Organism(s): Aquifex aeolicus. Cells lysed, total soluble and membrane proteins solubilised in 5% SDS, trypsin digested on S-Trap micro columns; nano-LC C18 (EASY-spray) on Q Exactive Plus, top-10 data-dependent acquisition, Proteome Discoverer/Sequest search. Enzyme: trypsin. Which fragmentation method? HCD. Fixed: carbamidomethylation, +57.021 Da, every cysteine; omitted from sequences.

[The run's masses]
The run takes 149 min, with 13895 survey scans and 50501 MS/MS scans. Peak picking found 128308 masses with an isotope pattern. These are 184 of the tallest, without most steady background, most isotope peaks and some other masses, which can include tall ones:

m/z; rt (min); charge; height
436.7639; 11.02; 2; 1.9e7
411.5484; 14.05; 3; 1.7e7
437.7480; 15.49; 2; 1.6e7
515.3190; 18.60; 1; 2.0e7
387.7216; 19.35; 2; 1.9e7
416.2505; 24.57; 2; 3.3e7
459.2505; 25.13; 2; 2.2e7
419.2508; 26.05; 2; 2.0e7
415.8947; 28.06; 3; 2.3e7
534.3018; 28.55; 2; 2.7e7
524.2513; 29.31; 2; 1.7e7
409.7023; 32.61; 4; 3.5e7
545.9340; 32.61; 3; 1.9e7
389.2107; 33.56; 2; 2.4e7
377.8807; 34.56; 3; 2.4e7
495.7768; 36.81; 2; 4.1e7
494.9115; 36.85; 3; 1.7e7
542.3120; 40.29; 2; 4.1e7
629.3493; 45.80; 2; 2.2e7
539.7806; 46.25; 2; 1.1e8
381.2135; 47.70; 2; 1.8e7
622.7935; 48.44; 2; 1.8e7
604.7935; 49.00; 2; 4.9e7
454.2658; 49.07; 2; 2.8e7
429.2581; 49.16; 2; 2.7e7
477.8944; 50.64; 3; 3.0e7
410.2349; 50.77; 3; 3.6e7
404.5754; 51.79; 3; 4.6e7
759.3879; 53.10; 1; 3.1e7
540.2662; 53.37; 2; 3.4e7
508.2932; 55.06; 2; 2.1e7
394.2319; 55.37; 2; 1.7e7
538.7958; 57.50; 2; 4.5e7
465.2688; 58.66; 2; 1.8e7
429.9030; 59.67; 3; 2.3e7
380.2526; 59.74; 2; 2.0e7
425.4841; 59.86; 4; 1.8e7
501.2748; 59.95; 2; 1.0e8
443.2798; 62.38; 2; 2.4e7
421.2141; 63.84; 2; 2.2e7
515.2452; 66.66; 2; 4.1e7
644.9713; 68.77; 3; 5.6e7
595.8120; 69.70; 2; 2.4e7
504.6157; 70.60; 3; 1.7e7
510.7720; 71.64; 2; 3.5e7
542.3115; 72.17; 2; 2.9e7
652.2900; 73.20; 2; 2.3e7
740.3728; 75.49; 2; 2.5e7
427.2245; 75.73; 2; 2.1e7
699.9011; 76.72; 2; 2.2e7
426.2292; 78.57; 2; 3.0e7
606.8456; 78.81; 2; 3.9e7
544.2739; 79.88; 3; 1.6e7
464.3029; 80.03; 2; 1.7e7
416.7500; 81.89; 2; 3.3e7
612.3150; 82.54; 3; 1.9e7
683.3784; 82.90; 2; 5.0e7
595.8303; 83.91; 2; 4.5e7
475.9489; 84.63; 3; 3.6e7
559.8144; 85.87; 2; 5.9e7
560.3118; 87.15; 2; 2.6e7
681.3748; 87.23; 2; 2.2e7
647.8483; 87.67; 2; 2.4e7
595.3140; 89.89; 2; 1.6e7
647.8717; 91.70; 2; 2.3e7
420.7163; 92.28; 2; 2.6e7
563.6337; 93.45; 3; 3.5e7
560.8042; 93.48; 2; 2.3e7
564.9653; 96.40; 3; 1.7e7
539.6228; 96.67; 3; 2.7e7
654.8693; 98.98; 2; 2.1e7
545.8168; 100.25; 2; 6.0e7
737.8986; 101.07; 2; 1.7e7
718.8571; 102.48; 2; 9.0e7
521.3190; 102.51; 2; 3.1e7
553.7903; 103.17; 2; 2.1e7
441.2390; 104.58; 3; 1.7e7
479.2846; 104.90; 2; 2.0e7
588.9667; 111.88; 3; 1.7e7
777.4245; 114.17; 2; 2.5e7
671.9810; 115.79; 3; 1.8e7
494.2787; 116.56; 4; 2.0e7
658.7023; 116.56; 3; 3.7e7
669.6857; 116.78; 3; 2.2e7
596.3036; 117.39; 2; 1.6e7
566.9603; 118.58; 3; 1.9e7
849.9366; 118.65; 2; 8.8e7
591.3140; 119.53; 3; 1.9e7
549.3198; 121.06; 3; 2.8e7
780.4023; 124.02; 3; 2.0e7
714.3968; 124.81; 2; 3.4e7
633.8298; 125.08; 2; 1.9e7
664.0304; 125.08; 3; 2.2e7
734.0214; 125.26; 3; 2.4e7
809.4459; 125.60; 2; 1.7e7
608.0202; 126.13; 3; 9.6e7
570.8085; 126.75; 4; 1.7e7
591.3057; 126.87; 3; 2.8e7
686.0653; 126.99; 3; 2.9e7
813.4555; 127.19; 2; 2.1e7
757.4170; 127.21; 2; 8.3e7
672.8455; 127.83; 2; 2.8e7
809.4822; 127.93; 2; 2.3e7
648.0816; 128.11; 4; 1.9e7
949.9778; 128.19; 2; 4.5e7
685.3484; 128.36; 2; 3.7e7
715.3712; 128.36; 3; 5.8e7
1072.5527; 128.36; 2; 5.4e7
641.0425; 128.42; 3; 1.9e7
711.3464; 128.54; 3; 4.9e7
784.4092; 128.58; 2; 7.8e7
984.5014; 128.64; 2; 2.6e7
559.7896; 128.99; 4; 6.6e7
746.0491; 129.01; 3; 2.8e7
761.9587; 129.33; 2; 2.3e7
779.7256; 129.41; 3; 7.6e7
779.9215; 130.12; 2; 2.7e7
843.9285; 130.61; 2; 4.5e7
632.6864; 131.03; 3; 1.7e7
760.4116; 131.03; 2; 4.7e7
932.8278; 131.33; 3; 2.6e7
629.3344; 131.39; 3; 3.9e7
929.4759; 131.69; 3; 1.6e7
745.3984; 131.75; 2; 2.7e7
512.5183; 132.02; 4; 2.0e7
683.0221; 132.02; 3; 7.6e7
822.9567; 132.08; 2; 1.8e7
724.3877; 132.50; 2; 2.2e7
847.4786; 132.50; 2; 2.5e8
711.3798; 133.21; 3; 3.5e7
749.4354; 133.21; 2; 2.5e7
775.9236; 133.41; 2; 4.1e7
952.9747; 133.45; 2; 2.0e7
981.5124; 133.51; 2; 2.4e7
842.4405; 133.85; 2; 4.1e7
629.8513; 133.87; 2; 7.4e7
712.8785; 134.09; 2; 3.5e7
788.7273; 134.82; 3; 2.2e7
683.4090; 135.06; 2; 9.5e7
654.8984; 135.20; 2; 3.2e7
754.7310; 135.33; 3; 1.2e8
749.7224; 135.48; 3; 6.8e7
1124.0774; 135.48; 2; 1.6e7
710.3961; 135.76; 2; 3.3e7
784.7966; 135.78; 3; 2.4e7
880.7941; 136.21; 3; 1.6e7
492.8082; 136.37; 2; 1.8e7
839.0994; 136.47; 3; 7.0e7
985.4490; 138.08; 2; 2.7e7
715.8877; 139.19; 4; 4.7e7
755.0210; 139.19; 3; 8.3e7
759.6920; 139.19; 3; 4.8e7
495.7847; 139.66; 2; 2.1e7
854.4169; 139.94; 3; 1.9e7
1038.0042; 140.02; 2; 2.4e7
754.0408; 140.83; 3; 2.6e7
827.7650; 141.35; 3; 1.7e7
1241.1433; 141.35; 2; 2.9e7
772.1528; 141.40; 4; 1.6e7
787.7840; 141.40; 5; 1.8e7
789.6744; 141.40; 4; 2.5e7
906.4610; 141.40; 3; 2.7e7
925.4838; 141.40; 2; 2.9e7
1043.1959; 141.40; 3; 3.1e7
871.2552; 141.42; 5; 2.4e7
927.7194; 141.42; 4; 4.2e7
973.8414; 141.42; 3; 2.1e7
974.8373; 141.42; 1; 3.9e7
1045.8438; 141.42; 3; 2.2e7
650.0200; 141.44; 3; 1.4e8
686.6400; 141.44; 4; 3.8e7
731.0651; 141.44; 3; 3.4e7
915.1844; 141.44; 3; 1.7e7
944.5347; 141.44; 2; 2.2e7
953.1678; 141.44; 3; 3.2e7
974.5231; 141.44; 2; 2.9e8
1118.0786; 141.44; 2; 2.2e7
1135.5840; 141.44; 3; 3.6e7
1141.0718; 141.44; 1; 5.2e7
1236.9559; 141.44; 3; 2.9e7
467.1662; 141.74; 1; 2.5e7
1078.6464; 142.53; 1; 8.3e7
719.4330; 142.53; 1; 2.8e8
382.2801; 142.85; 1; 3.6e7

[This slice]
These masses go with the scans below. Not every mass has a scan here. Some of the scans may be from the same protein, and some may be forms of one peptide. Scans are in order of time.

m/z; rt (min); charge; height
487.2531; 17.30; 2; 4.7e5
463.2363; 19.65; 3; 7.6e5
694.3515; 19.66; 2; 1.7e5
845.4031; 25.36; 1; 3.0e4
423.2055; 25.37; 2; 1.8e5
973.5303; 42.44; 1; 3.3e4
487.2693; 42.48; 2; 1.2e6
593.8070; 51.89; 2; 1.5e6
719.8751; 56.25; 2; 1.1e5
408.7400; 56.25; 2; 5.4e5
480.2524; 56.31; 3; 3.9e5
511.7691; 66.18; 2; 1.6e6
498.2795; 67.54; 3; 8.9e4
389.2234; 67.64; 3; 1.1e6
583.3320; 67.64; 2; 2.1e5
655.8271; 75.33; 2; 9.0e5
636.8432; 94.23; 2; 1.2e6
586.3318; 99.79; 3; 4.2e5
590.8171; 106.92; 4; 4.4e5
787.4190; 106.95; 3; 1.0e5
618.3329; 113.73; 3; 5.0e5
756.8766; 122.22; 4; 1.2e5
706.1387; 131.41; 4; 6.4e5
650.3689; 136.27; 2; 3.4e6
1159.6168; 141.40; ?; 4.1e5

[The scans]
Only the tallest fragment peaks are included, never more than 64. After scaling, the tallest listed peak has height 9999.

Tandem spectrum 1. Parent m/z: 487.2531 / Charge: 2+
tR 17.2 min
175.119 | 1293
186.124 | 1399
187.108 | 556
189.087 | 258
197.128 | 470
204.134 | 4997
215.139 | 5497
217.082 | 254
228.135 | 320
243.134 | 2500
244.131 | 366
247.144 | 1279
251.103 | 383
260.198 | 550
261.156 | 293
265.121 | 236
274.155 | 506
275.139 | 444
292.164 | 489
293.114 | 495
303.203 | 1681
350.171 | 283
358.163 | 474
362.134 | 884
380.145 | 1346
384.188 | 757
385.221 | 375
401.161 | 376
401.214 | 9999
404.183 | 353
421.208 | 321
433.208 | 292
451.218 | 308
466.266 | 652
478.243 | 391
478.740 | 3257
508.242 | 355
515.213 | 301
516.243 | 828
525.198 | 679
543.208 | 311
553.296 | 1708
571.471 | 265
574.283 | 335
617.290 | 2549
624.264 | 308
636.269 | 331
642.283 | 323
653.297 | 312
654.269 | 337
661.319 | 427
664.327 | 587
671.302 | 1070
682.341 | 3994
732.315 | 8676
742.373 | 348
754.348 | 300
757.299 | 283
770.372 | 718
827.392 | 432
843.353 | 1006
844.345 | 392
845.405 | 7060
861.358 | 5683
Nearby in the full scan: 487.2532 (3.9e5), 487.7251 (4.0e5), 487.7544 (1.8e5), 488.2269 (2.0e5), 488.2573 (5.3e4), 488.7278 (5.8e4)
Best candidate: KYESYVGK, 99%
Peak annotations: 204.13 y2 | 303.20 y3 | 466.27 y4 | 553.30 y5 | 682.34 y6 | 845.41 y7 | 292.16 b2 | 421.21 b3 | 508.24 b4 | 671.30 b5 | 770.37 b6 | 827.39 b7 | 186.12 y2-H2O | 187.11 y2-NH3 | 664.33 y6-H2O | 274.16 b2-H2O | 275.14 b2-NH3 | 404.18 b3-NH3 | 653.30 b5-H2O | 742.37 a6 | 478.24 parent-H2O²⁺ | 478.74 parent-NH3²⁺ | 350.17 SYV internal | 362.13 YES-H2O internal | 380.15 YES internal | 543.21 YESY internal
Likely interfering peptide: IEDTDPER (2+), giving 175.12 y1 | 243.13 b2 | 358.16 b3 | 401.21 y3 | 516.24 y4 | 617.29 y5 | 732.32 y6 | 861.36 y7

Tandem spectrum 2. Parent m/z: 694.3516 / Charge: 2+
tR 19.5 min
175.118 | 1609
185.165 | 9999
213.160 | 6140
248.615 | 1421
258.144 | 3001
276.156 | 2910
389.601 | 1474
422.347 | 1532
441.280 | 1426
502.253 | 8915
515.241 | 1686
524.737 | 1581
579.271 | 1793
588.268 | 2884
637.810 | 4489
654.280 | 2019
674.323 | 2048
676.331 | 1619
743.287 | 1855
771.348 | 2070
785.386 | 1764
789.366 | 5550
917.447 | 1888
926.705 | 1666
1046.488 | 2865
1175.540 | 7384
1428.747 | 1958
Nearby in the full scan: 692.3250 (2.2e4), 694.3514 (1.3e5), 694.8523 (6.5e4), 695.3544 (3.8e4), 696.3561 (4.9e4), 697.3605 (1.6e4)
Best candidate: IVEEKDATPEEK, 99%
Peak annotations: 276.16 y2 | 502.25 y4 | 674.32 y6 | 789.37 y7 | 917.45 y8 | 1046.49 y9 | 1175.54 y10 | 588.27 y10²⁺ | 637.81 y11²⁺ | 213.16 b2 | 258.14 y2-H2O | 771.35 y7-H2O | 515.24 y9-NH3²⁺ | 579.27 y10-H2O²⁺ | 185.17 a2

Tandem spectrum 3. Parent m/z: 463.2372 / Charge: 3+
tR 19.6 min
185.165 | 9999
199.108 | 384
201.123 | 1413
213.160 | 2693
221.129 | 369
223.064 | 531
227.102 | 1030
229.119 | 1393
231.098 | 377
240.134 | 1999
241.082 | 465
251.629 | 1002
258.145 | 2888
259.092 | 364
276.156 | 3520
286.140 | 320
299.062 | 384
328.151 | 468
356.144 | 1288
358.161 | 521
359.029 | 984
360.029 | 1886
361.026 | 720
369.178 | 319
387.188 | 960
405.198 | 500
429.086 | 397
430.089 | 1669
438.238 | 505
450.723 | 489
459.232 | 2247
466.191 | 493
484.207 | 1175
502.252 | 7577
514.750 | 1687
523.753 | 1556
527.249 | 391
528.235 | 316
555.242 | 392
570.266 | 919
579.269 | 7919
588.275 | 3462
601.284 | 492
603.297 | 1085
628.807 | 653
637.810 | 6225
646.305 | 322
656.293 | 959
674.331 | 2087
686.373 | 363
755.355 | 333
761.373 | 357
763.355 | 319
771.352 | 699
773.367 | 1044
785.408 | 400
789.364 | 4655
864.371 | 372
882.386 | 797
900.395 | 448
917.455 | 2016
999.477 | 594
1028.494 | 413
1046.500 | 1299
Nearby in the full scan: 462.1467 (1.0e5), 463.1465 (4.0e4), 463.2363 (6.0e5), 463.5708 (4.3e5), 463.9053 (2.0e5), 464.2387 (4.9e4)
Same neutral mass as scan 2, at another charge and at about the same time. Shared peaks include scan 2's y2, y4, y6, y7, y8, y9, y10²⁺ and y11²⁺.
Best candidate: IVEEKDATPEEK, 99%
Peak annotations: 276.16 y2 | 405.20 y3 | 502.25 y4 | 251.63 y4²⁺ | 603.30 y5 | 674.33 y6 | 789.36 y7 | 917.46 y8 | 459.23 y8²⁺ | 1046.50 y9 | 523.75 y9²⁺ | 588.28 y10²⁺ | 637.81 y11²⁺ | 213.16 b2 | 785.41 b7 | 258.15 y2-H2O | 387.19 y3-H2O | 771.35 y7-H2O | 450.72 y8-NH3²⁺ | 1028.49 y9-H2O | 514.75 y9-H2O²⁺ | 579.27 y10-H2O²⁺ | 628.81 y11-H2O²⁺ | 185.17 a2 | 199.11 TP internal | 201.12 VE-CO internal | 227.10 PE internal | 229.12 VE internal | 231.10 EE-CO internal | 241.08 EE-H2O internal | 259.09 EE internal | 328.15 TPE internal | 356.14 PEE internal | 358.16 VEE internal

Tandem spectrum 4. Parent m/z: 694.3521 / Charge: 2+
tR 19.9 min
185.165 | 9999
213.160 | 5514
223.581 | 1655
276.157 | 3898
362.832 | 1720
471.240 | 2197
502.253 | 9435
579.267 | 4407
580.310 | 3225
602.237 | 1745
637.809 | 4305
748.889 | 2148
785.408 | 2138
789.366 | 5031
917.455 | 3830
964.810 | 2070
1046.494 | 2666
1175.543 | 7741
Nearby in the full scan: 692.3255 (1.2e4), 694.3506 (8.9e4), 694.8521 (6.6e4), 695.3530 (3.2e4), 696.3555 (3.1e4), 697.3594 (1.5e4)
The same neutral mass as scan 3, at another charge and at about the same time. Recurring here: scan 3's b2, b7, y2, y4, y7, y8, y9 and y11²⁺.
Best candidate: IVEEKDATPEEK, 99%
Peak annotations: 276.16 y2 | 502.25 y4 | 789.37 y7 | 917.46 y8 | 1046.49 y9 | 1175.54 y10 | 637.81 y11²⁺ | 213.16 b2 | 471.24 b4 | 785.41 b7 | 579.27 y10-H2O²⁺ | 185.17 a2

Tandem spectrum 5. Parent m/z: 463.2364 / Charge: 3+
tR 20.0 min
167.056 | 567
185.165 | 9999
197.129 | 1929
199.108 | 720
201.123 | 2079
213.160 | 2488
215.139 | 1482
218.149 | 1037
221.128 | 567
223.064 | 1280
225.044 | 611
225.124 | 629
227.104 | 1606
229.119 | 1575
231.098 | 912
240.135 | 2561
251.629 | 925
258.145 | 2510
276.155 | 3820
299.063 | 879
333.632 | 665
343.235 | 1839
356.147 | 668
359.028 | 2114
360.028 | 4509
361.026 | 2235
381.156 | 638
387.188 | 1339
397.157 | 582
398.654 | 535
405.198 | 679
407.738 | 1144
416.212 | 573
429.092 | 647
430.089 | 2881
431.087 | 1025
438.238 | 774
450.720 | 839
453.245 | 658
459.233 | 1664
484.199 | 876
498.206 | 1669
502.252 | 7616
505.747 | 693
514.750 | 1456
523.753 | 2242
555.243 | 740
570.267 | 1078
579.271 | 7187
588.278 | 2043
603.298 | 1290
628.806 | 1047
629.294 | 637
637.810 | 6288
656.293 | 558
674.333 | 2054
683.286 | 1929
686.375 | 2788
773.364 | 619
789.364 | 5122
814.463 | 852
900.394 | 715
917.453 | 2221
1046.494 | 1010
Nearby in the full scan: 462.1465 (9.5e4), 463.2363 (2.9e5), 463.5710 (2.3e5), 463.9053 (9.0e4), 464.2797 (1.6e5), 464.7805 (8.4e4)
Same neutral mass as scan 2, in a different charge state and at about the same time. Recurring here: scan 2's y2, y4, y6, y7, y8, y9, y10²⁺ and y11²⁺.
Best candidate: IVEEKDATPEEK, 99%
Peak annotations: 276.16 y2 | 405.20 y3 | 502.25 y4 | 251.63 y4²⁺ | 603.30 y5 | 674.33 y6 | 789.36 y7 | 917.45 y8 | 459.23 y8²⁺ | 1046.49 y9 | 523.75 y9²⁺ | 588.28 y10²⁺ | 637.81 y11²⁺ | 213.16 b2 | 258.15 y2-H2O | 387.19 y3-H2O | 450.72 y8-NH3²⁺ | 514.75 y9-H2O²⁺ | 579.27 y10-H2O²⁺ | 628.81 y11-H2O²⁺ | 629.29 y11-NH3²⁺ | 185.17 a2 | 199.11 TP internal | 201.12 VE-CO internal | 227.10 PE internal | 229.12 VE internal | 356.15 PEE internal | 416.21 KDAT internal

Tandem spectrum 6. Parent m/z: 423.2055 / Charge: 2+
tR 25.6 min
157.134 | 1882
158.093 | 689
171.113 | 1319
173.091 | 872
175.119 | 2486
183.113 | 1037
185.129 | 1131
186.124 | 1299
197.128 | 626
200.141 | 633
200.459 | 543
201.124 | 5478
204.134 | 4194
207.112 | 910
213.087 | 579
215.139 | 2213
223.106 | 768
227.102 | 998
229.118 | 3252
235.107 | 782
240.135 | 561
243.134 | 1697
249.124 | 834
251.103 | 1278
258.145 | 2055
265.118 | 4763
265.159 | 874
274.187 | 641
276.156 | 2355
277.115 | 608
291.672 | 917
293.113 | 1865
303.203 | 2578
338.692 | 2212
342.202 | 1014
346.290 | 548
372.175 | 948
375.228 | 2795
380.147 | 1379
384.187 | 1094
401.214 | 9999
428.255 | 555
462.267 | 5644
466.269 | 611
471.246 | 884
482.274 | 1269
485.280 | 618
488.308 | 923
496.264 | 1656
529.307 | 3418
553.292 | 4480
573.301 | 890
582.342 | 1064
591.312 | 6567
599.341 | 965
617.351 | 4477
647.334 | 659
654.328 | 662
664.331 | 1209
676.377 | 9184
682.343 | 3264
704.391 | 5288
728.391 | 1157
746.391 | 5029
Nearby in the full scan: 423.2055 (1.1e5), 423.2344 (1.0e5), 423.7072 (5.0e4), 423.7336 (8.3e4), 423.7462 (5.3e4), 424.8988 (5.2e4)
Compared with scan 1, this peptide measures about 128.10 Da lighter. The peaks in common include that scan's y2, y3, y4, y5 and y6. Moved by the same mass: that scan's b3 to 293.11 (b2 here), b4 to 380.15 (b3 here).
Best candidate: YESYVGK, 99%
Peak annotations: 204.13 y2 | 303.20 y3 | 466.27 y4 | 553.29 y5 | 682.34 y6 | 293.11 b2 | 380.15 b3 | 186.12 y2-H2O | 664.33 y6-H2O | 265.12 a2

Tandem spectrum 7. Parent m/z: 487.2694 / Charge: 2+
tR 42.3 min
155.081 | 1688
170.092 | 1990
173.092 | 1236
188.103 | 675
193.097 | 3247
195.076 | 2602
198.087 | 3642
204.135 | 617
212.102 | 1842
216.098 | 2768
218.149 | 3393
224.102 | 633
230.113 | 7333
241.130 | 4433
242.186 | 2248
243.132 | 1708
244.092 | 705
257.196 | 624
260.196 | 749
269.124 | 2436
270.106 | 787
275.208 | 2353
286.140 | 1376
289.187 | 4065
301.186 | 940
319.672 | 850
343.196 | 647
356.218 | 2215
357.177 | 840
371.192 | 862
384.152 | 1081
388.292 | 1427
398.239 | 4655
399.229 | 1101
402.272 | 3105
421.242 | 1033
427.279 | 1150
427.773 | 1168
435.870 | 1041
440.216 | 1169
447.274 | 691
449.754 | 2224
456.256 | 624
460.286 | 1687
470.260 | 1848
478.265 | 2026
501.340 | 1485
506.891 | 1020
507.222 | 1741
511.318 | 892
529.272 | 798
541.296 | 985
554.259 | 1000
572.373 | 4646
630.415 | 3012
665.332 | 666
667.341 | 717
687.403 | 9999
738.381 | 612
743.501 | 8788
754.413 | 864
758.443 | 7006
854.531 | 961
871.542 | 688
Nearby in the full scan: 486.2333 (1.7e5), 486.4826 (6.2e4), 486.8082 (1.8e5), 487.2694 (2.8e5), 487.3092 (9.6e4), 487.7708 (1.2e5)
Best candidate: GGTADAVLAAK, 99%
Peak annotations: 218.15 y2 | 289.19 y3 | 402.27 y4 | 501.34 y5 | 572.37 y6 | 687.40 y7 | 758.44 y8 | 216.10 b3 | 421.24 y9-H2O²⁺ | 449.75 y10-H2O²⁺ | 198.09 b3-H2O | 269.12 b4-H2O | 384.15 b5-H2O | 554.26 b7-H2O | 667.34 b8-H2O | 738.38 b9-H2O | 188.10 a3 | 478.27 parent-H2O²⁺ | 212.10 GTA-H2O internal | 230.11 GTA internal | 286.14 DAV internal | 357.18 ADAV internal

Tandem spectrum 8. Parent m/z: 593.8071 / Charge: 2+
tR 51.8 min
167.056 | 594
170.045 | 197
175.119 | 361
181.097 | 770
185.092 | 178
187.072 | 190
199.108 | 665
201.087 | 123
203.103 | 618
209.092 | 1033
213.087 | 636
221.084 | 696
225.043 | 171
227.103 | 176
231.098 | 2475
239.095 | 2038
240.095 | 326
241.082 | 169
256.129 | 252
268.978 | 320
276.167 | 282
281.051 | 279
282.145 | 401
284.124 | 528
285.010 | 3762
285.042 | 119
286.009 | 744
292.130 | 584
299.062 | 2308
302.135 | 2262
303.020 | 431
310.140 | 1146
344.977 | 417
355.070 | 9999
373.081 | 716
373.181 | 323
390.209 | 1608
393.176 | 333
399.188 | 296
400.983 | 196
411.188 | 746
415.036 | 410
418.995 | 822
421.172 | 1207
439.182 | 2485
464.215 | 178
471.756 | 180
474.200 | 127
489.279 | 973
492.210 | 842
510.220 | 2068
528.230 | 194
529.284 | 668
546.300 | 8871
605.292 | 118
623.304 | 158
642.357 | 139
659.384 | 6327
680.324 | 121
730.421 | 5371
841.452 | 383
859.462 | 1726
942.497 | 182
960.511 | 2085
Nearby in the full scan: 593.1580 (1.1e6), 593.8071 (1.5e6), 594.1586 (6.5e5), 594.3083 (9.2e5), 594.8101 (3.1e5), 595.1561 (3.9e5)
Best candidate: EPTEALGVNTR, 99%
Peak annotations: 175.12 y1 | 276.17 y2 | 390.21 y3 | 489.28 y4 | 546.30 y5 | 659.38 y6 | 730.42 y7 | 859.46 y8 | 960.51 y9 | 529.28 y10²⁺ | 227.10 b2 | 528.23 b5 | 373.18 y3-NH3 | 642.36 y6-NH3 | 841.45 y8-H2O | 942.50 y9-H2O | 471.76 y9-H2O²⁺ | 209.09 b2-H2O | 310.14 b3-H2O | 439.18 b4-H2O | 510.22 b5-H2O | 623.30 b6-H2O | 680.32 b7-H2O | 199.11 a2 | 201.09 EA internal | 203.10 TE-CO internal | 213.09 TE-H2O internal | 231.10 TE internal | 284.12 TEA-H2O internal | 302.14 TEA internal | 399.19 PTEA internal

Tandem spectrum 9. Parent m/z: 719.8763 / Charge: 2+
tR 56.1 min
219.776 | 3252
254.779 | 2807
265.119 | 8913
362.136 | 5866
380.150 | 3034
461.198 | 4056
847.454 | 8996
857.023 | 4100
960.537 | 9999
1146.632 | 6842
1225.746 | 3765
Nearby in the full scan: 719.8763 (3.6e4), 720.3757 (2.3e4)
Best candidate: EYSVIENSEIKK, 90%
Peak annotations: 847.45 y7 | 960.54 y8 | 1146.63 y10 | 380.15 b3 | 362.14 b3-H2O | 461.20 b4-H2O | 265.12 a2

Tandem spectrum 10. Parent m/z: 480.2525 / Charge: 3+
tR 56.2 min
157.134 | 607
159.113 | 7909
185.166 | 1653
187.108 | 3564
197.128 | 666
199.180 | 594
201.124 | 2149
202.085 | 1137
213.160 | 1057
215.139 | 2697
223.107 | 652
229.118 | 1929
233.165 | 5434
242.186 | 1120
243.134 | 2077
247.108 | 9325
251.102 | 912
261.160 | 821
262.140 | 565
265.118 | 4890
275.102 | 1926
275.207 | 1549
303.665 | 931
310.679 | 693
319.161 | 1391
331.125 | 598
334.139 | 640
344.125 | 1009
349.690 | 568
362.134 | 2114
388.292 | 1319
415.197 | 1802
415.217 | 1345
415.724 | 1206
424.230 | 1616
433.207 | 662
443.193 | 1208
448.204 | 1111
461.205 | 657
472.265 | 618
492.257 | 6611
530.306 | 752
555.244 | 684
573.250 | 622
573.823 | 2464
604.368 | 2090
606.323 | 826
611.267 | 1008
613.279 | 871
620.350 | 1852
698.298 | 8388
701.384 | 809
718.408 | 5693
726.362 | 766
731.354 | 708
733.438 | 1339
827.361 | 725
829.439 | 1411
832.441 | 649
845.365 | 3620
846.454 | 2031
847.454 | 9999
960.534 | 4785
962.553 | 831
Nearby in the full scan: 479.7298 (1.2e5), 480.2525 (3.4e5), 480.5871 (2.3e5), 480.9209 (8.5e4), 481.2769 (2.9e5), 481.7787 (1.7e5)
Best candidate: EYSVIENSEIKK, 99%
Peak annotations: 275.21 y2 | 388.29 y3 | 604.37 y5 | 718.41 y6 | 847.45 y7 | 424.23 y7²⁺ | 960.53 y8 | 530.31 y9²⁺ | 573.82 y10²⁺ | 701.38 y6-NH3 | 829.44 y7-H2O | 415.72 y7-NH3²⁺ | 472.27 y8-NH3²⁺ | 275.10 b2-H2O | 362.13 b3-H2O | 461.21 b4-H2O | 265.12 a2 | 331.13 ENS internal

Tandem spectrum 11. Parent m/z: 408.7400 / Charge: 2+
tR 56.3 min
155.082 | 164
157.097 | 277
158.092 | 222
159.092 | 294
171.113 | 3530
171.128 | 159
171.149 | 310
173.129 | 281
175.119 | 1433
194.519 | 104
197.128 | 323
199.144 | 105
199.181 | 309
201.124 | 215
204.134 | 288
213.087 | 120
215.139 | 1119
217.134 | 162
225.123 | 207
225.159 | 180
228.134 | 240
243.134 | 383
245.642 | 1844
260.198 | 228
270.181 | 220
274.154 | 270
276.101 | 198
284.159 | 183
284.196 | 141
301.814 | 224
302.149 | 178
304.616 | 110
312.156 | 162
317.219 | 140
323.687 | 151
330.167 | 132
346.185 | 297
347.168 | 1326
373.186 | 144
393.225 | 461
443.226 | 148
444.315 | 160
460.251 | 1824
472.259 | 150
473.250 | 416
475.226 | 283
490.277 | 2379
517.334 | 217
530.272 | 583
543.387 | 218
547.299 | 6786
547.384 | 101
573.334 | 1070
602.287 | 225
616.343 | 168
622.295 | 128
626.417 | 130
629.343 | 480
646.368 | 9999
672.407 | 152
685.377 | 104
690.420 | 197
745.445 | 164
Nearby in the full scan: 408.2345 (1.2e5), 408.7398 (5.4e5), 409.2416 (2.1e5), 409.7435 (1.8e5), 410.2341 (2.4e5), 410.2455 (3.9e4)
Best candidate: AVVGPFAR, 99%
Peak annotations: 175.12 y1 | 393.23 y3 | 490.28 y4 | 245.64 y4²⁺ | 547.30 y5 | 274.15 y5²⁺ | 646.37 y6 | 323.69 y6²⁺ | 171.11 b2 | 270.18 b3 | 158.09 y1-NH3 | 473.25 y4-NH3 | 530.27 y5-NH3 | 629.34 y6-NH3 | 155.08 GP internal | 157.10 VG internal | 171.15 VV-CO internal | 199.14 VV internal | 302.15 GPF internal | 373.19 GPFA internal

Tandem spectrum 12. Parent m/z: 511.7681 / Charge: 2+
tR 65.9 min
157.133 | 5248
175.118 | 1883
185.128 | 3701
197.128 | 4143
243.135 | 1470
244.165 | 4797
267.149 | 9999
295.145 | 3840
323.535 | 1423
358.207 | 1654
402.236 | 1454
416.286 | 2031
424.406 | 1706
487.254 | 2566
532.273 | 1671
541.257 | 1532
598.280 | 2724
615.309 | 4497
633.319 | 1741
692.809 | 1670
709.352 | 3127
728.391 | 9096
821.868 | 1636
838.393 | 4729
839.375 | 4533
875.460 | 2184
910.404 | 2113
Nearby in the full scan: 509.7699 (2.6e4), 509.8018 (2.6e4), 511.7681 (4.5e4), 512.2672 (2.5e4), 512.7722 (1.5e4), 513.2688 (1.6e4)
Best candidate: FFIQENPK, 99%
Peak annotations: 244.17 y2 | 358.21 y3 | 487.25 y4 | 615.31 y5 | 728.39 y6 | 875.46 y7 | 295.15 b2 | 598.28 y5-NH3 | 267.15 a2

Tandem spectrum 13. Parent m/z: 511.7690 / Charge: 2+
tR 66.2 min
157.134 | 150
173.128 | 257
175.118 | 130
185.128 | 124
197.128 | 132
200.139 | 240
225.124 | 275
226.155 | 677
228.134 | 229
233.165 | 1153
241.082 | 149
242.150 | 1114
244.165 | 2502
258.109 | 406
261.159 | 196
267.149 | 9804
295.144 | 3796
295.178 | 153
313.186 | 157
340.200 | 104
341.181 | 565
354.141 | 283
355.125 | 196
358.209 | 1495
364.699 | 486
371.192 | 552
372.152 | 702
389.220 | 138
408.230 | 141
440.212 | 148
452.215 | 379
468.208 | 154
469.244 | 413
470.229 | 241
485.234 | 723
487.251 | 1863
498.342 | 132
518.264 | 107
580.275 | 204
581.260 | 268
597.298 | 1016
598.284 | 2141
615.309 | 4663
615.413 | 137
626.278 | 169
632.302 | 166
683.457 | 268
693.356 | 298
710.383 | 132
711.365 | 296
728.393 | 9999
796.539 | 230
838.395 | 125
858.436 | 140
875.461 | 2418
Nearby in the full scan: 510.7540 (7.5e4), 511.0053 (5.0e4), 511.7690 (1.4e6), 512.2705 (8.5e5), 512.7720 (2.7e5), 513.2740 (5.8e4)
The same precursor as scan 12 and at about the same time. The peaks in common include scan 12's b2, y2, y3, y4, y5, y6 and y7.
Best candidate: FFIQENPK, 99%
Peak annotations: 244.17 y2 | 358.21 y3 | 487.25 y4 | 615.31 y5 | 728.39 y6 | 364.70 y6²⁺ | 875.46 y7 | 295.14 b2 | 408.23 b3 | 226.16 y2-H2O | 340.20 y3-H2O | 341.18 y3-NH3 | 469.24 y4-H2O | 470.23 y4-NH3 | 597.30 y5-H2O | 598.28 y5-NH3 | 710.38 y6-H2O | 711.37 y6-NH3 | 858.44 y7-NH3 | 267.15 a2 | 233.17 FI-CO internal | 242.15 IQ internal | 258.11 QE internal | 261.16 FI internal | 354.14 QEN-H2O internal | 371.19 IQE internal | 372.15 QEN internal | 389.22 FIQ internal | 485.23 IQEN internal | 518.26 FIQE internal

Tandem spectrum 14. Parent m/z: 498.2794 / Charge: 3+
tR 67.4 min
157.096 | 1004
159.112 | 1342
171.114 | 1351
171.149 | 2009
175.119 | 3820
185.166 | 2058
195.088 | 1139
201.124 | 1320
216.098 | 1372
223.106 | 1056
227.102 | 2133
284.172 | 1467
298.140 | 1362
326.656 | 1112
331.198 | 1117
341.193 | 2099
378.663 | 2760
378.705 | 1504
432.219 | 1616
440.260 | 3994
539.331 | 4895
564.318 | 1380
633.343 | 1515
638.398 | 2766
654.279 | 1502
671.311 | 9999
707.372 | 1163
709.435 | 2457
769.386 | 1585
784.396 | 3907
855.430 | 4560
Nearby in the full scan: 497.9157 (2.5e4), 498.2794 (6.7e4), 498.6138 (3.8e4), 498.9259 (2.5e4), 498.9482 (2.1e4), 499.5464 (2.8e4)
Best candidate: NGRIDDIAVVVGHK, 99%
Peak annotations: 284.17 y2 | 341.19 y3 | 440.26 y4 | 539.33 y5 | 638.40 y6 | 709.44 y7 | 671.31 b6 | 784.40 b7 | 855.43 b8 | 654.28 b6-NH3 | 157.10 VG internal | 171.11 AV internal | 195.09 GH internal

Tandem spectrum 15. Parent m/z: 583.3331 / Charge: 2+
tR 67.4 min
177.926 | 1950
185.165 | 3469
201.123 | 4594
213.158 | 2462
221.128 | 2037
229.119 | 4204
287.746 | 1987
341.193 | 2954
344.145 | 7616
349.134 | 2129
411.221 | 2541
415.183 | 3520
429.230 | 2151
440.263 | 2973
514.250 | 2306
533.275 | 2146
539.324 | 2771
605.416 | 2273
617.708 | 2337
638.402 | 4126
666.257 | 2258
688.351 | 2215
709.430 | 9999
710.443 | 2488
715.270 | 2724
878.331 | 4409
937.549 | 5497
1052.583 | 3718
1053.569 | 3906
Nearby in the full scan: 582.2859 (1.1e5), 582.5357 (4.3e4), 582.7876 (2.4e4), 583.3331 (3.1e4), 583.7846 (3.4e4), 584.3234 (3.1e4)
Compared with scan 14, this peptide measures about 327.16 Da lighter. Recurring here: that scan's y3, y4, y5, y6 and y7. Shifted by that mass: scan 14's b6 to 344.15 (b3 here).
Best candidate: IDDIAVVVGHK, 99%
Peak annotations: 341.19 y3 | 440.26 y4 | 539.32 y5 | 638.40 y6 | 709.43 y7 | 937.55 y9 | 1052.58 y10 | 229.12 b2 | 344.15 b3 | 201.12 a2 | 415.18 DDIA internal

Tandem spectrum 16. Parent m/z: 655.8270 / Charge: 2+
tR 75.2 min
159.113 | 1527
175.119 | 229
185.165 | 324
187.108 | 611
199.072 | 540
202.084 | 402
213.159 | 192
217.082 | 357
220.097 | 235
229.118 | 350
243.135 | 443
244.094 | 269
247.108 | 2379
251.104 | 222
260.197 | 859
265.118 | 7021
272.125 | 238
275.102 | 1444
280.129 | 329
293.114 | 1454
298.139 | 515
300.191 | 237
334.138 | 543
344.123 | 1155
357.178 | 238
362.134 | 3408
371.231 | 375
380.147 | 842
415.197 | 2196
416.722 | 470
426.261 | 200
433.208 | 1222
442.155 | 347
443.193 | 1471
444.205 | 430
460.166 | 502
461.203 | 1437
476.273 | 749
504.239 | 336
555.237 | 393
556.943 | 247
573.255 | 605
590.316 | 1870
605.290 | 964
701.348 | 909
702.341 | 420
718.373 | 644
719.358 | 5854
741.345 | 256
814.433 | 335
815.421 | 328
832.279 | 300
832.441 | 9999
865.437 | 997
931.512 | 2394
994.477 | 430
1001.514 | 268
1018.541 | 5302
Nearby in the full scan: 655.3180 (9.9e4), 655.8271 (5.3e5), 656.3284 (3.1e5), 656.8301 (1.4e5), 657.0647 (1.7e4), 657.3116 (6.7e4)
Against scan 10, this peptide measures about 128.10 Da lighter. Shifted by that mass: scan 10's y3 to 260.20 (y2 here), y5 to 476.27 (y4 here), y6 to 590.32 (y5 here), y7 to 719.36 (y6 here), y8 to 832.44 (y7 here).
Best candidate: EYSVIENSEIK, 99%
Peak annotations: 260.20 y2 | 476.27 y4 | 590.32 y5 | 719.36 y6 | 832.44 y7 | 416.72 y7²⁺ | 931.51 y8 | 1018.54 y9 | 293.11 b2 | 380.15 b3 | 371.23 y3-H2O | 701.35 y6-H2O | 814.43 y7-H2O | 815.42 y7-NH3 | 1001.51 y9-NH3 | 275.10 b2-H2O | 362.13 b3-H2O | 461.20 b4-H2O | 265.12 a2 | 159.11 SV-CO internal | 185.17 VI-CO internal | 187.11 SV internal | 199.07 SE-H2O internal | 202.08 NS internal | 213.16 VI internal | 217.08 SE internal | 243.14 IE internal | 244.09 EN internal | 251.10 YS internal | 300.19 SVI internal | 357.18 IEN internal | 460.17 ENSE internal

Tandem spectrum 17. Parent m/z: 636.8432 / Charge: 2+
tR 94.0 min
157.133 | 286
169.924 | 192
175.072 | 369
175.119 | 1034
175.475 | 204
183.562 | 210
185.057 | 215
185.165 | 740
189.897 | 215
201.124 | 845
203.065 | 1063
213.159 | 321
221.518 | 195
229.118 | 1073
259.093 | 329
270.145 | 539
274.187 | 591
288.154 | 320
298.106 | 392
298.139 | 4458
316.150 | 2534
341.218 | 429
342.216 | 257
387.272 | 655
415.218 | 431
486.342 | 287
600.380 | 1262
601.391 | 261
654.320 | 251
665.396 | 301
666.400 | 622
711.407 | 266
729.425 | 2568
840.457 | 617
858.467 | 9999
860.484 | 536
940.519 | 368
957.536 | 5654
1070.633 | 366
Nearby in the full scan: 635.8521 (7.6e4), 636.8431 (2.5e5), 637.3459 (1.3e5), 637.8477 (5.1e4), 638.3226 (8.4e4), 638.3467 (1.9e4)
Best candidate: DSLVEENVIVR, 99%
Peak annotations: 175.12 y1 | 274.19 y2 | 387.27 y3 | 486.34 y4 | 600.38 y5 | 729.43 y6 | 858.47 y7 | 957.54 y8 | 1070.63 y9 | 203.07 b2 | 316.15 b3 | 415.22 b4 | 711.41 y6-H2O | 840.46 y7-H2O | 940.52 y8-NH3 | 185.06 b2-H2O | 298.14 b3-H2O | 175.07 a2 | 288.15 a3 | 185.17 LV-CO internal | 201.12 SL internal | 213.16 LV internal | 229.12 VE internal | 259.09 EE internal

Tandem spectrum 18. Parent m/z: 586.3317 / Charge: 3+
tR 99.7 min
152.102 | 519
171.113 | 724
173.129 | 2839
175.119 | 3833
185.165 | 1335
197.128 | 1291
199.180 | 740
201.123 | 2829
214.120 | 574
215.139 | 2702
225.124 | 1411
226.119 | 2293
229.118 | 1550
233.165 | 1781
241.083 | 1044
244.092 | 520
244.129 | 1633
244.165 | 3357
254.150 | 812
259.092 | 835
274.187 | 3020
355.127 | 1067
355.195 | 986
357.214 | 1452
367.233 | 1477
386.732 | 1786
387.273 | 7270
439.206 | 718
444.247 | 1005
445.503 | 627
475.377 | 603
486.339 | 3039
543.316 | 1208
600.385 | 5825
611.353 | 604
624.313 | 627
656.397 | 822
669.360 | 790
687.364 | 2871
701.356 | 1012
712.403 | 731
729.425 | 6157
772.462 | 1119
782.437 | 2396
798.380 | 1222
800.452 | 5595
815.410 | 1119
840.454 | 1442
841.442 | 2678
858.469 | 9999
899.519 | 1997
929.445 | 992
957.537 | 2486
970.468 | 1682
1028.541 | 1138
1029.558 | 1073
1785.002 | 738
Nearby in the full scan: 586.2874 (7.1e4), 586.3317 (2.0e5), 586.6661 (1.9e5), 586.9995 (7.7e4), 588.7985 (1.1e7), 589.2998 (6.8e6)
Compared with scan 17, the neutral mass is about 484.30 Da heavier. The peaks in common include scan 17's y1, y2, y3, y4, y5, y6, y7 and y8. Shifted by that mass: scan 17's b2 to 687.36 (b7 here), b3 to 800.45 (b8 here), b4 to 899.52 (b9 here).
Best candidate: GSVIKDSLVEENVIVR, 99%
Peak annotations: 175.12 y1 | 274.19 y2 | 387.27 y3 | 486.34 y4 | 600.39 y5 | 729.43 y6 | 858.47 y7 | 957.54 y8 | 244.13 b3 | 357.21 b4 | 687.36 b7 | 800.45 b8 | 899.52 b9 | 712.40 y6-NH3 | 840.45 y7-H2O | 841.44 y7-NH3 | 226.12 b3-H2O | 669.36 b7-H2O | 782.44 b8-H2O | 772.46 a8 | 173.13 SL-CO internal | 201.12 SL internal | 214.12 NV internal | 229.12 VE internal | 241.08 EE-H2O internal | 244.09 EN internal | 259.09 EE internal | 444.25 IKDS internal

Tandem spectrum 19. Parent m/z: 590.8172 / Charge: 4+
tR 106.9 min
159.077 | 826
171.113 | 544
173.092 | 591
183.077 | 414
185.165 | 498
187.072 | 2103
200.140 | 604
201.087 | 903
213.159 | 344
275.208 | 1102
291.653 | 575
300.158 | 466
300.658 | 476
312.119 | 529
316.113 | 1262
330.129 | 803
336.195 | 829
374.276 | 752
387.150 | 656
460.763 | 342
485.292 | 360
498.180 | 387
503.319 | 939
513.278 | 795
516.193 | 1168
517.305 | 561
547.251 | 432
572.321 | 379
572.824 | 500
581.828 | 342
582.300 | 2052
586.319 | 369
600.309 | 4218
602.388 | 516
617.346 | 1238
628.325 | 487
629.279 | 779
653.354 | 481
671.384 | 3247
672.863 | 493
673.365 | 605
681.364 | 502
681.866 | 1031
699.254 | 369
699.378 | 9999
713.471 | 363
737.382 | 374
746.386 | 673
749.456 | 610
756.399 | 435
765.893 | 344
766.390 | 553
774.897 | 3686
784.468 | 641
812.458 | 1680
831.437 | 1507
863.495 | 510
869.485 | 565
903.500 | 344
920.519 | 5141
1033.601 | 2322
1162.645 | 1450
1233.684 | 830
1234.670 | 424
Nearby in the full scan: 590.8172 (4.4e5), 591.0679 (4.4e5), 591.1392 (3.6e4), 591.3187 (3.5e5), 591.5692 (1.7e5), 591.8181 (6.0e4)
Best candidate: IRNESVIGEEAEIGNFVEVKK, 99%
Peak annotations: 275.21 y2 | 374.28 y3 | 503.32 y4 | 602.39 y5 | 749.46 y6 | 863.50 y7 | 920.52 y8 | 460.76 y8²⁺ | 1033.60 y9 | 517.31 y9²⁺ | 1162.65 y10 | 581.83 y10²⁺ | 1233.68 y11 | 617.35 y11²⁺ | 681.87 y12²⁺ | 746.39 y13²⁺ | 774.90 y14²⁺ | 831.44 y15²⁺ | 513.28 b4 | 600.31 b5 | 300.66 b5²⁺ | 699.38 b6 | 812.46 b7 | 869.49 b8 | 903.50 y8-NH3 | 572.82 y10-H2O²⁺ | 672.86 y12-H2O²⁺ | 737.38 y13-H2O²⁺ | 765.89 y14-H2O²⁺ | 766.39 y14-NH3²⁺ | 582.30 b5-H2O | 291.65 b5-H2O²⁺ | 681.36 b6-H2O | 671.38 a6 | 784.47 a7 | 586.32 parent-H2O⁴⁺ | 159.08 GE-CO internal | 171.11 IG internal | 173.09 EA-CO internal | 183.08 EA-H2O internal | 185.17 VI-CO internal | 187.07 GE internal | 201.09 EA internal | 213.16 VI internal | 312.12 EEA-H2O internal | 316.11 GEE internal | 330.13 EEA internal | 387.15 GEEA internal | 673.37 y12-H2O²⁺ 13C

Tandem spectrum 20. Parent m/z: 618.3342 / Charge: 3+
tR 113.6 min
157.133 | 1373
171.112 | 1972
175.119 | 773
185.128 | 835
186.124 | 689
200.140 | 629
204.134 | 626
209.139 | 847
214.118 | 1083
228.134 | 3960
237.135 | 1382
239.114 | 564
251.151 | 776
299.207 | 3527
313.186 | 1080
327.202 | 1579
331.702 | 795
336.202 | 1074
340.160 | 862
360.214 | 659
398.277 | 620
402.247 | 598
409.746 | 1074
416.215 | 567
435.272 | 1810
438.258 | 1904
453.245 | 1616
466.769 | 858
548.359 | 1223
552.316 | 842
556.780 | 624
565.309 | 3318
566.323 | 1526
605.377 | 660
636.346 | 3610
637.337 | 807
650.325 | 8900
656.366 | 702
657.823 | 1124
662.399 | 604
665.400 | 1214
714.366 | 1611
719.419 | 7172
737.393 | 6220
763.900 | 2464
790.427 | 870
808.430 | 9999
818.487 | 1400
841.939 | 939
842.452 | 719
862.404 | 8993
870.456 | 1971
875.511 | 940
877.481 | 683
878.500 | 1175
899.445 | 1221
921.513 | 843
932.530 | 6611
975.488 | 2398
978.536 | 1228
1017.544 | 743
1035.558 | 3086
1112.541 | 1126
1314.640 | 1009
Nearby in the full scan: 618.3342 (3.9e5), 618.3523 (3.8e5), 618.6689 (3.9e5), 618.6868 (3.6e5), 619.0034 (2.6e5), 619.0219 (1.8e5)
Best candidate: LGGVVLTTHLPDPTGYGR, 99%
Peak annotations: 175.12 y1 | 650.33 y6 | 862.40 y8 | 975.49 y9 | 1112.54 y10 | 556.78 y10²⁺ | 1314.64 y12 | 657.82 y12²⁺ | 714.37 y13²⁺ | 763.90 y14²⁺ | 841.94 y16²⁺ | 870.46 y17²⁺ | 171.11 b2 | 228.13 b3 | 327.20 b4 | 878.50 b9 | 200.14 a3 | 299.21 a4 | 214.12 GGV internal | 313.19 GGVV internal | 340.16 TTH internal | 453.25 LTTH internal
Likely interfering peptide: HVVVIGGGVGGIATAYNLR (3+), giving 237.14 b2 | 336.20 b3 | 402.25 y3 | 435.27 b4 | 565.31 y4 | 605.38 b6 | 636.35 y5 | 662.40 b7 | 719.42 b8 | 737.39 y6 | 808.43 y7 | 818.49 b9 | 875.51 b10 | 921.51 y8 | 932.53 b11 | 978.54 y9 | 1035.56 y10

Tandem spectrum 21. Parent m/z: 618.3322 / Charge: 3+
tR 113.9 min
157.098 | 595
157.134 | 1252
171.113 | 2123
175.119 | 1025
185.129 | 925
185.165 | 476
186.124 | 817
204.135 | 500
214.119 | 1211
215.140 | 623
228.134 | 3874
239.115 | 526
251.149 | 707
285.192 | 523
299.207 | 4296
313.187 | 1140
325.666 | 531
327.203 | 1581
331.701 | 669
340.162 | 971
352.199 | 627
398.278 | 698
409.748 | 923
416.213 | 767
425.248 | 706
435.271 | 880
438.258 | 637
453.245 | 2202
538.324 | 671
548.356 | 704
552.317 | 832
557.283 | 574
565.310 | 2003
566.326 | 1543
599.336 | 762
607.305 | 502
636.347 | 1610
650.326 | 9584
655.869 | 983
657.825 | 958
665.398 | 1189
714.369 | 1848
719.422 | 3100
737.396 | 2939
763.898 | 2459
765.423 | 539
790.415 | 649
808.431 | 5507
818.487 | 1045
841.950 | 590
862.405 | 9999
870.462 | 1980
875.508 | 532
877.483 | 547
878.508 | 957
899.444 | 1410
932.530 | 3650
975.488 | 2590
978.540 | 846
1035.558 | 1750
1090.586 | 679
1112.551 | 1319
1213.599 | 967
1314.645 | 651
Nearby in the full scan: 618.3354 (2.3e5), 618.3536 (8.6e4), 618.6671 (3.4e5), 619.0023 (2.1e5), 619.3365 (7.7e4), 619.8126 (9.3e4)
The same precursor as scan 20 and at about the same time. Shared peaks include that scan's y9, y10, y12, y12²⁺, y13²⁺, y14²⁺, y16²⁺ and y17²⁺.
Best candidate: LGGVVLTTHLPDPTGYGR, 90%
Peak annotations: 175.12 y1 | 650.33 y6 | 325.67 y6²⁺ | 862.41 y8 | 975.49 y9 | 1112.55 y10 | 1213.60 y11 | 607.31 y11²⁺ | 1314.65 y12 | 657.83 y12²⁺ | 714.37 y13²⁺ | 763.90 y14²⁺ | 841.95 y16²⁺ | 870.46 y17²⁺ | 171.11 b2 | 228.13 b3 | 327.20 b4 | 878.51 b9 | 299.21 a4 | 157.10 GV internal | 214.12 GGV internal | 215.14 LT internal | 239.12 TH internal | 251.15 HL internal | 313.19 GGVV internal | 340.16 TTH internal | 352.20 THL internal | 453.25 LTTH internal
Likely interfering peptide: HVVVIGGGVGGIATAYNLR (3+), giving 435.27 b4 | 548.36 b5 | 565.31 y4 | 636.35 y5 | 719.42 b8 | 737.40 y6 | 808.43 y7 | 818.49 b9 | 875.51 b10 | 932.53 b11 | 978.54 y9 | 1035.56 y10

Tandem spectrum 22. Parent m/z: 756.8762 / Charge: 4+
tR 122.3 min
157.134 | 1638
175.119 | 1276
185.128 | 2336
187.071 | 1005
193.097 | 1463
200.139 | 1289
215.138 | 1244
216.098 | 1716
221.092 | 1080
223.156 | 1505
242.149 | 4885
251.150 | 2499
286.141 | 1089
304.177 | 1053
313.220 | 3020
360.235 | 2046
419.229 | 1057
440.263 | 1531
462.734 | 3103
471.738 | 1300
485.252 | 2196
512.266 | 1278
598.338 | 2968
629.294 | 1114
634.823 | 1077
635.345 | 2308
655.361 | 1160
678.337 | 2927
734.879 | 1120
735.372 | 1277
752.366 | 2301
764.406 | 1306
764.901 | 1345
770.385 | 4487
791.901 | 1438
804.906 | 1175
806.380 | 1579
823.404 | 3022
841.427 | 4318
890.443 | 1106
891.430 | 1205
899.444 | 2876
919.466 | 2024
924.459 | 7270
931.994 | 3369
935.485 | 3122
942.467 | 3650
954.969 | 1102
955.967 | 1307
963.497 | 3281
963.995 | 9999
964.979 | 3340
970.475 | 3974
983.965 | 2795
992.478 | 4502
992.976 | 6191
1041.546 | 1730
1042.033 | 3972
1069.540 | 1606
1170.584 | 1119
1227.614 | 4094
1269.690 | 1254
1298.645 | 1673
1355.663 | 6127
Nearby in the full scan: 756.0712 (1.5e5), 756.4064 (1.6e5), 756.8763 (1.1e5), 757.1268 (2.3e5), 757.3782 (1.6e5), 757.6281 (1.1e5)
Best candidate: HLAYIGDATVGENTNIGAGTVFANYDGKR, 99%
Peak annotations: 175.12 y1 | 360.24 y3 | 752.37 y6 | 823.40 y7 | 970.48 y8 | 1069.54 y9 | 1170.58 y10 | 1298.65 y12 | 1355.66 y13 | 678.34 y13²⁺ | 734.88 y14²⁺ | 791.90 y15²⁺ | 992.48 y19²⁺ | 251.15 b2 | 485.25 b4 | 598.34 b5 | 655.36 b6 | 770.39 b7 | 841.43 b8 | 942.47 b9 | 471.74 b9²⁺ | 1041.55 b10 | 1227.61 b12 | 899.44 b18²⁺ | 806.38 y7-NH3 | 954.97 y18-H2O²⁺ | 983.97 y19-NH3²⁺ | 304.18 b3-H2O | 924.46 b9-H2O | 462.73 b9-H2O²⁺ | 512.27 b10-H2O²⁺ | 890.44 b18-H2O²⁺ | 223.16 a2 | 157.13 LA-CO internal | 185.13 LA internal | 187.07 DA internal | 216.10 NT internal | 242.15 IGA internal | 286.14 IGD internal | 419.23 TVFA internal | 992.98 y19²⁺ 13C

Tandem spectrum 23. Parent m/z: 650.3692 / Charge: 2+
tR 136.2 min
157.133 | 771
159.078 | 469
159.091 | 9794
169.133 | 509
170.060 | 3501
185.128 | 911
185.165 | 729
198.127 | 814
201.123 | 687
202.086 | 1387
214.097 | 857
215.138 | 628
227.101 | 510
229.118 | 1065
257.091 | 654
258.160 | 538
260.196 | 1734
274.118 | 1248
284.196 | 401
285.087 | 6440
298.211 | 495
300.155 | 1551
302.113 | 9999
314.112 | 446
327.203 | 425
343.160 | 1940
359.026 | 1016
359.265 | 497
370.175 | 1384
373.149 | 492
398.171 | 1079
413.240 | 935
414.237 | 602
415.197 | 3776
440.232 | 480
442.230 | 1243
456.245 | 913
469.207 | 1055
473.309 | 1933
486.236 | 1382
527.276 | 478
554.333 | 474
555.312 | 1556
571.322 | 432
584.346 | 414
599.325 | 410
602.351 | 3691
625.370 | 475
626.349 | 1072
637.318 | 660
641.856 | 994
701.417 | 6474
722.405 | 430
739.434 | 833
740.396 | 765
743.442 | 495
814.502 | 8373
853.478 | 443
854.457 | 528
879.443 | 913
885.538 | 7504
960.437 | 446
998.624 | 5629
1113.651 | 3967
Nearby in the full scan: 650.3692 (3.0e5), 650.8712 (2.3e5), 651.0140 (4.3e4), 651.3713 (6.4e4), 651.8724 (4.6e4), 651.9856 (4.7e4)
Best candidate: WDLALVENVIK, 99%
Peak annotations: 260.20 y2 | 359.27 y3 | 473.31 y4 | 602.35 y5 | 701.42 y6 | 814.50 y7 | 885.54 y8 | 998.62 y9 | 1113.65 y10 | 302.11 b2 | 415.20 b3 | 486.24 b4 | 584.35 y5-H2O | 274.12 a2 | 641.86 parent-NH3²⁺ | 157.13 LA-CO internal | 185.13 LA internal | 201.12 DL-CO internal | 229.12 DL internal | 284.20 ALV internal | 298.21 LAL internal | 300.16 DLA internal | 327.20 NVI internal | 343.16 VEN internal | 413.24 DLAL internal | 442.23 VENV internal | 456.25 LVEN internal | 159.09 imm. W

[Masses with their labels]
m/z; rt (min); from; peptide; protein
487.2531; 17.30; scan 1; KYESYVGK; glmU
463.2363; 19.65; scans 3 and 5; IVEEKDATPEEK; glmU
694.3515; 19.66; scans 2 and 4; IVEEKDATPEEK; glmU
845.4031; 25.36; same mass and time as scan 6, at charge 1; YESYVGK; glmU
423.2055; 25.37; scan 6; YESYVGK; glmU
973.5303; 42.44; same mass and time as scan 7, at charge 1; GGTADAVLAAK; glmU
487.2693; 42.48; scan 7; GGTADAVLAAK; glmU
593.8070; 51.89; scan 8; EPTEALGVNTR; glmU
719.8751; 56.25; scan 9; EYSVIENSEIKK; glmU
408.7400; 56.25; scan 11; AVVGPFAR; glmU
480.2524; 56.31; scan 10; EYSVIENSEIKK; glmU
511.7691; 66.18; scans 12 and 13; FFIQENPK; glmU
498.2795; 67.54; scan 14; NGRIDDIAVVVGHK; glmU
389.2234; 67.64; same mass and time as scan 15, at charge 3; IDDIAVVVGHK; glmU
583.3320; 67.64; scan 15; IDDIAVVVGHK; glmU
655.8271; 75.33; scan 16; EYSVIENSEIK; glmU
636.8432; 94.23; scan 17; DSLVEENVIVR; glmU
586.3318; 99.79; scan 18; GSVIKDSLVEENVIVR; glmU
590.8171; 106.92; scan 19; IRNESVIGEEAEIGNFVEVKK; glmU
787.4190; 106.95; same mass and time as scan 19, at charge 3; IRNESVIGEEAEIGNFVEVKK; glmU
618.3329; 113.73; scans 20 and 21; LGGVVLTTHLPDPTGYGR; glmU
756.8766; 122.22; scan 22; HLAYIGDATVGENTNIGAGTVFANYDGKR; glmU
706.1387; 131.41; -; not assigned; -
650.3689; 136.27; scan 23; WDLALVENVIK; glmU
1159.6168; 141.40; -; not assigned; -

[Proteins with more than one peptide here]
- Scans 1, 2, 3, 4, 5, 6, 7, 8, 9, 10, 11, 12, 13, 14, 15, 16, 17, 18, 19, 20, 21, 22 and 23: 17 peptides of Bifunctional protein GlmU (glmU, O66863). These scans cover residues 40-53, 68-86, 129-146, 159-170, 226-247, 302-329, 331-359 and 370-406 of its 464 residues.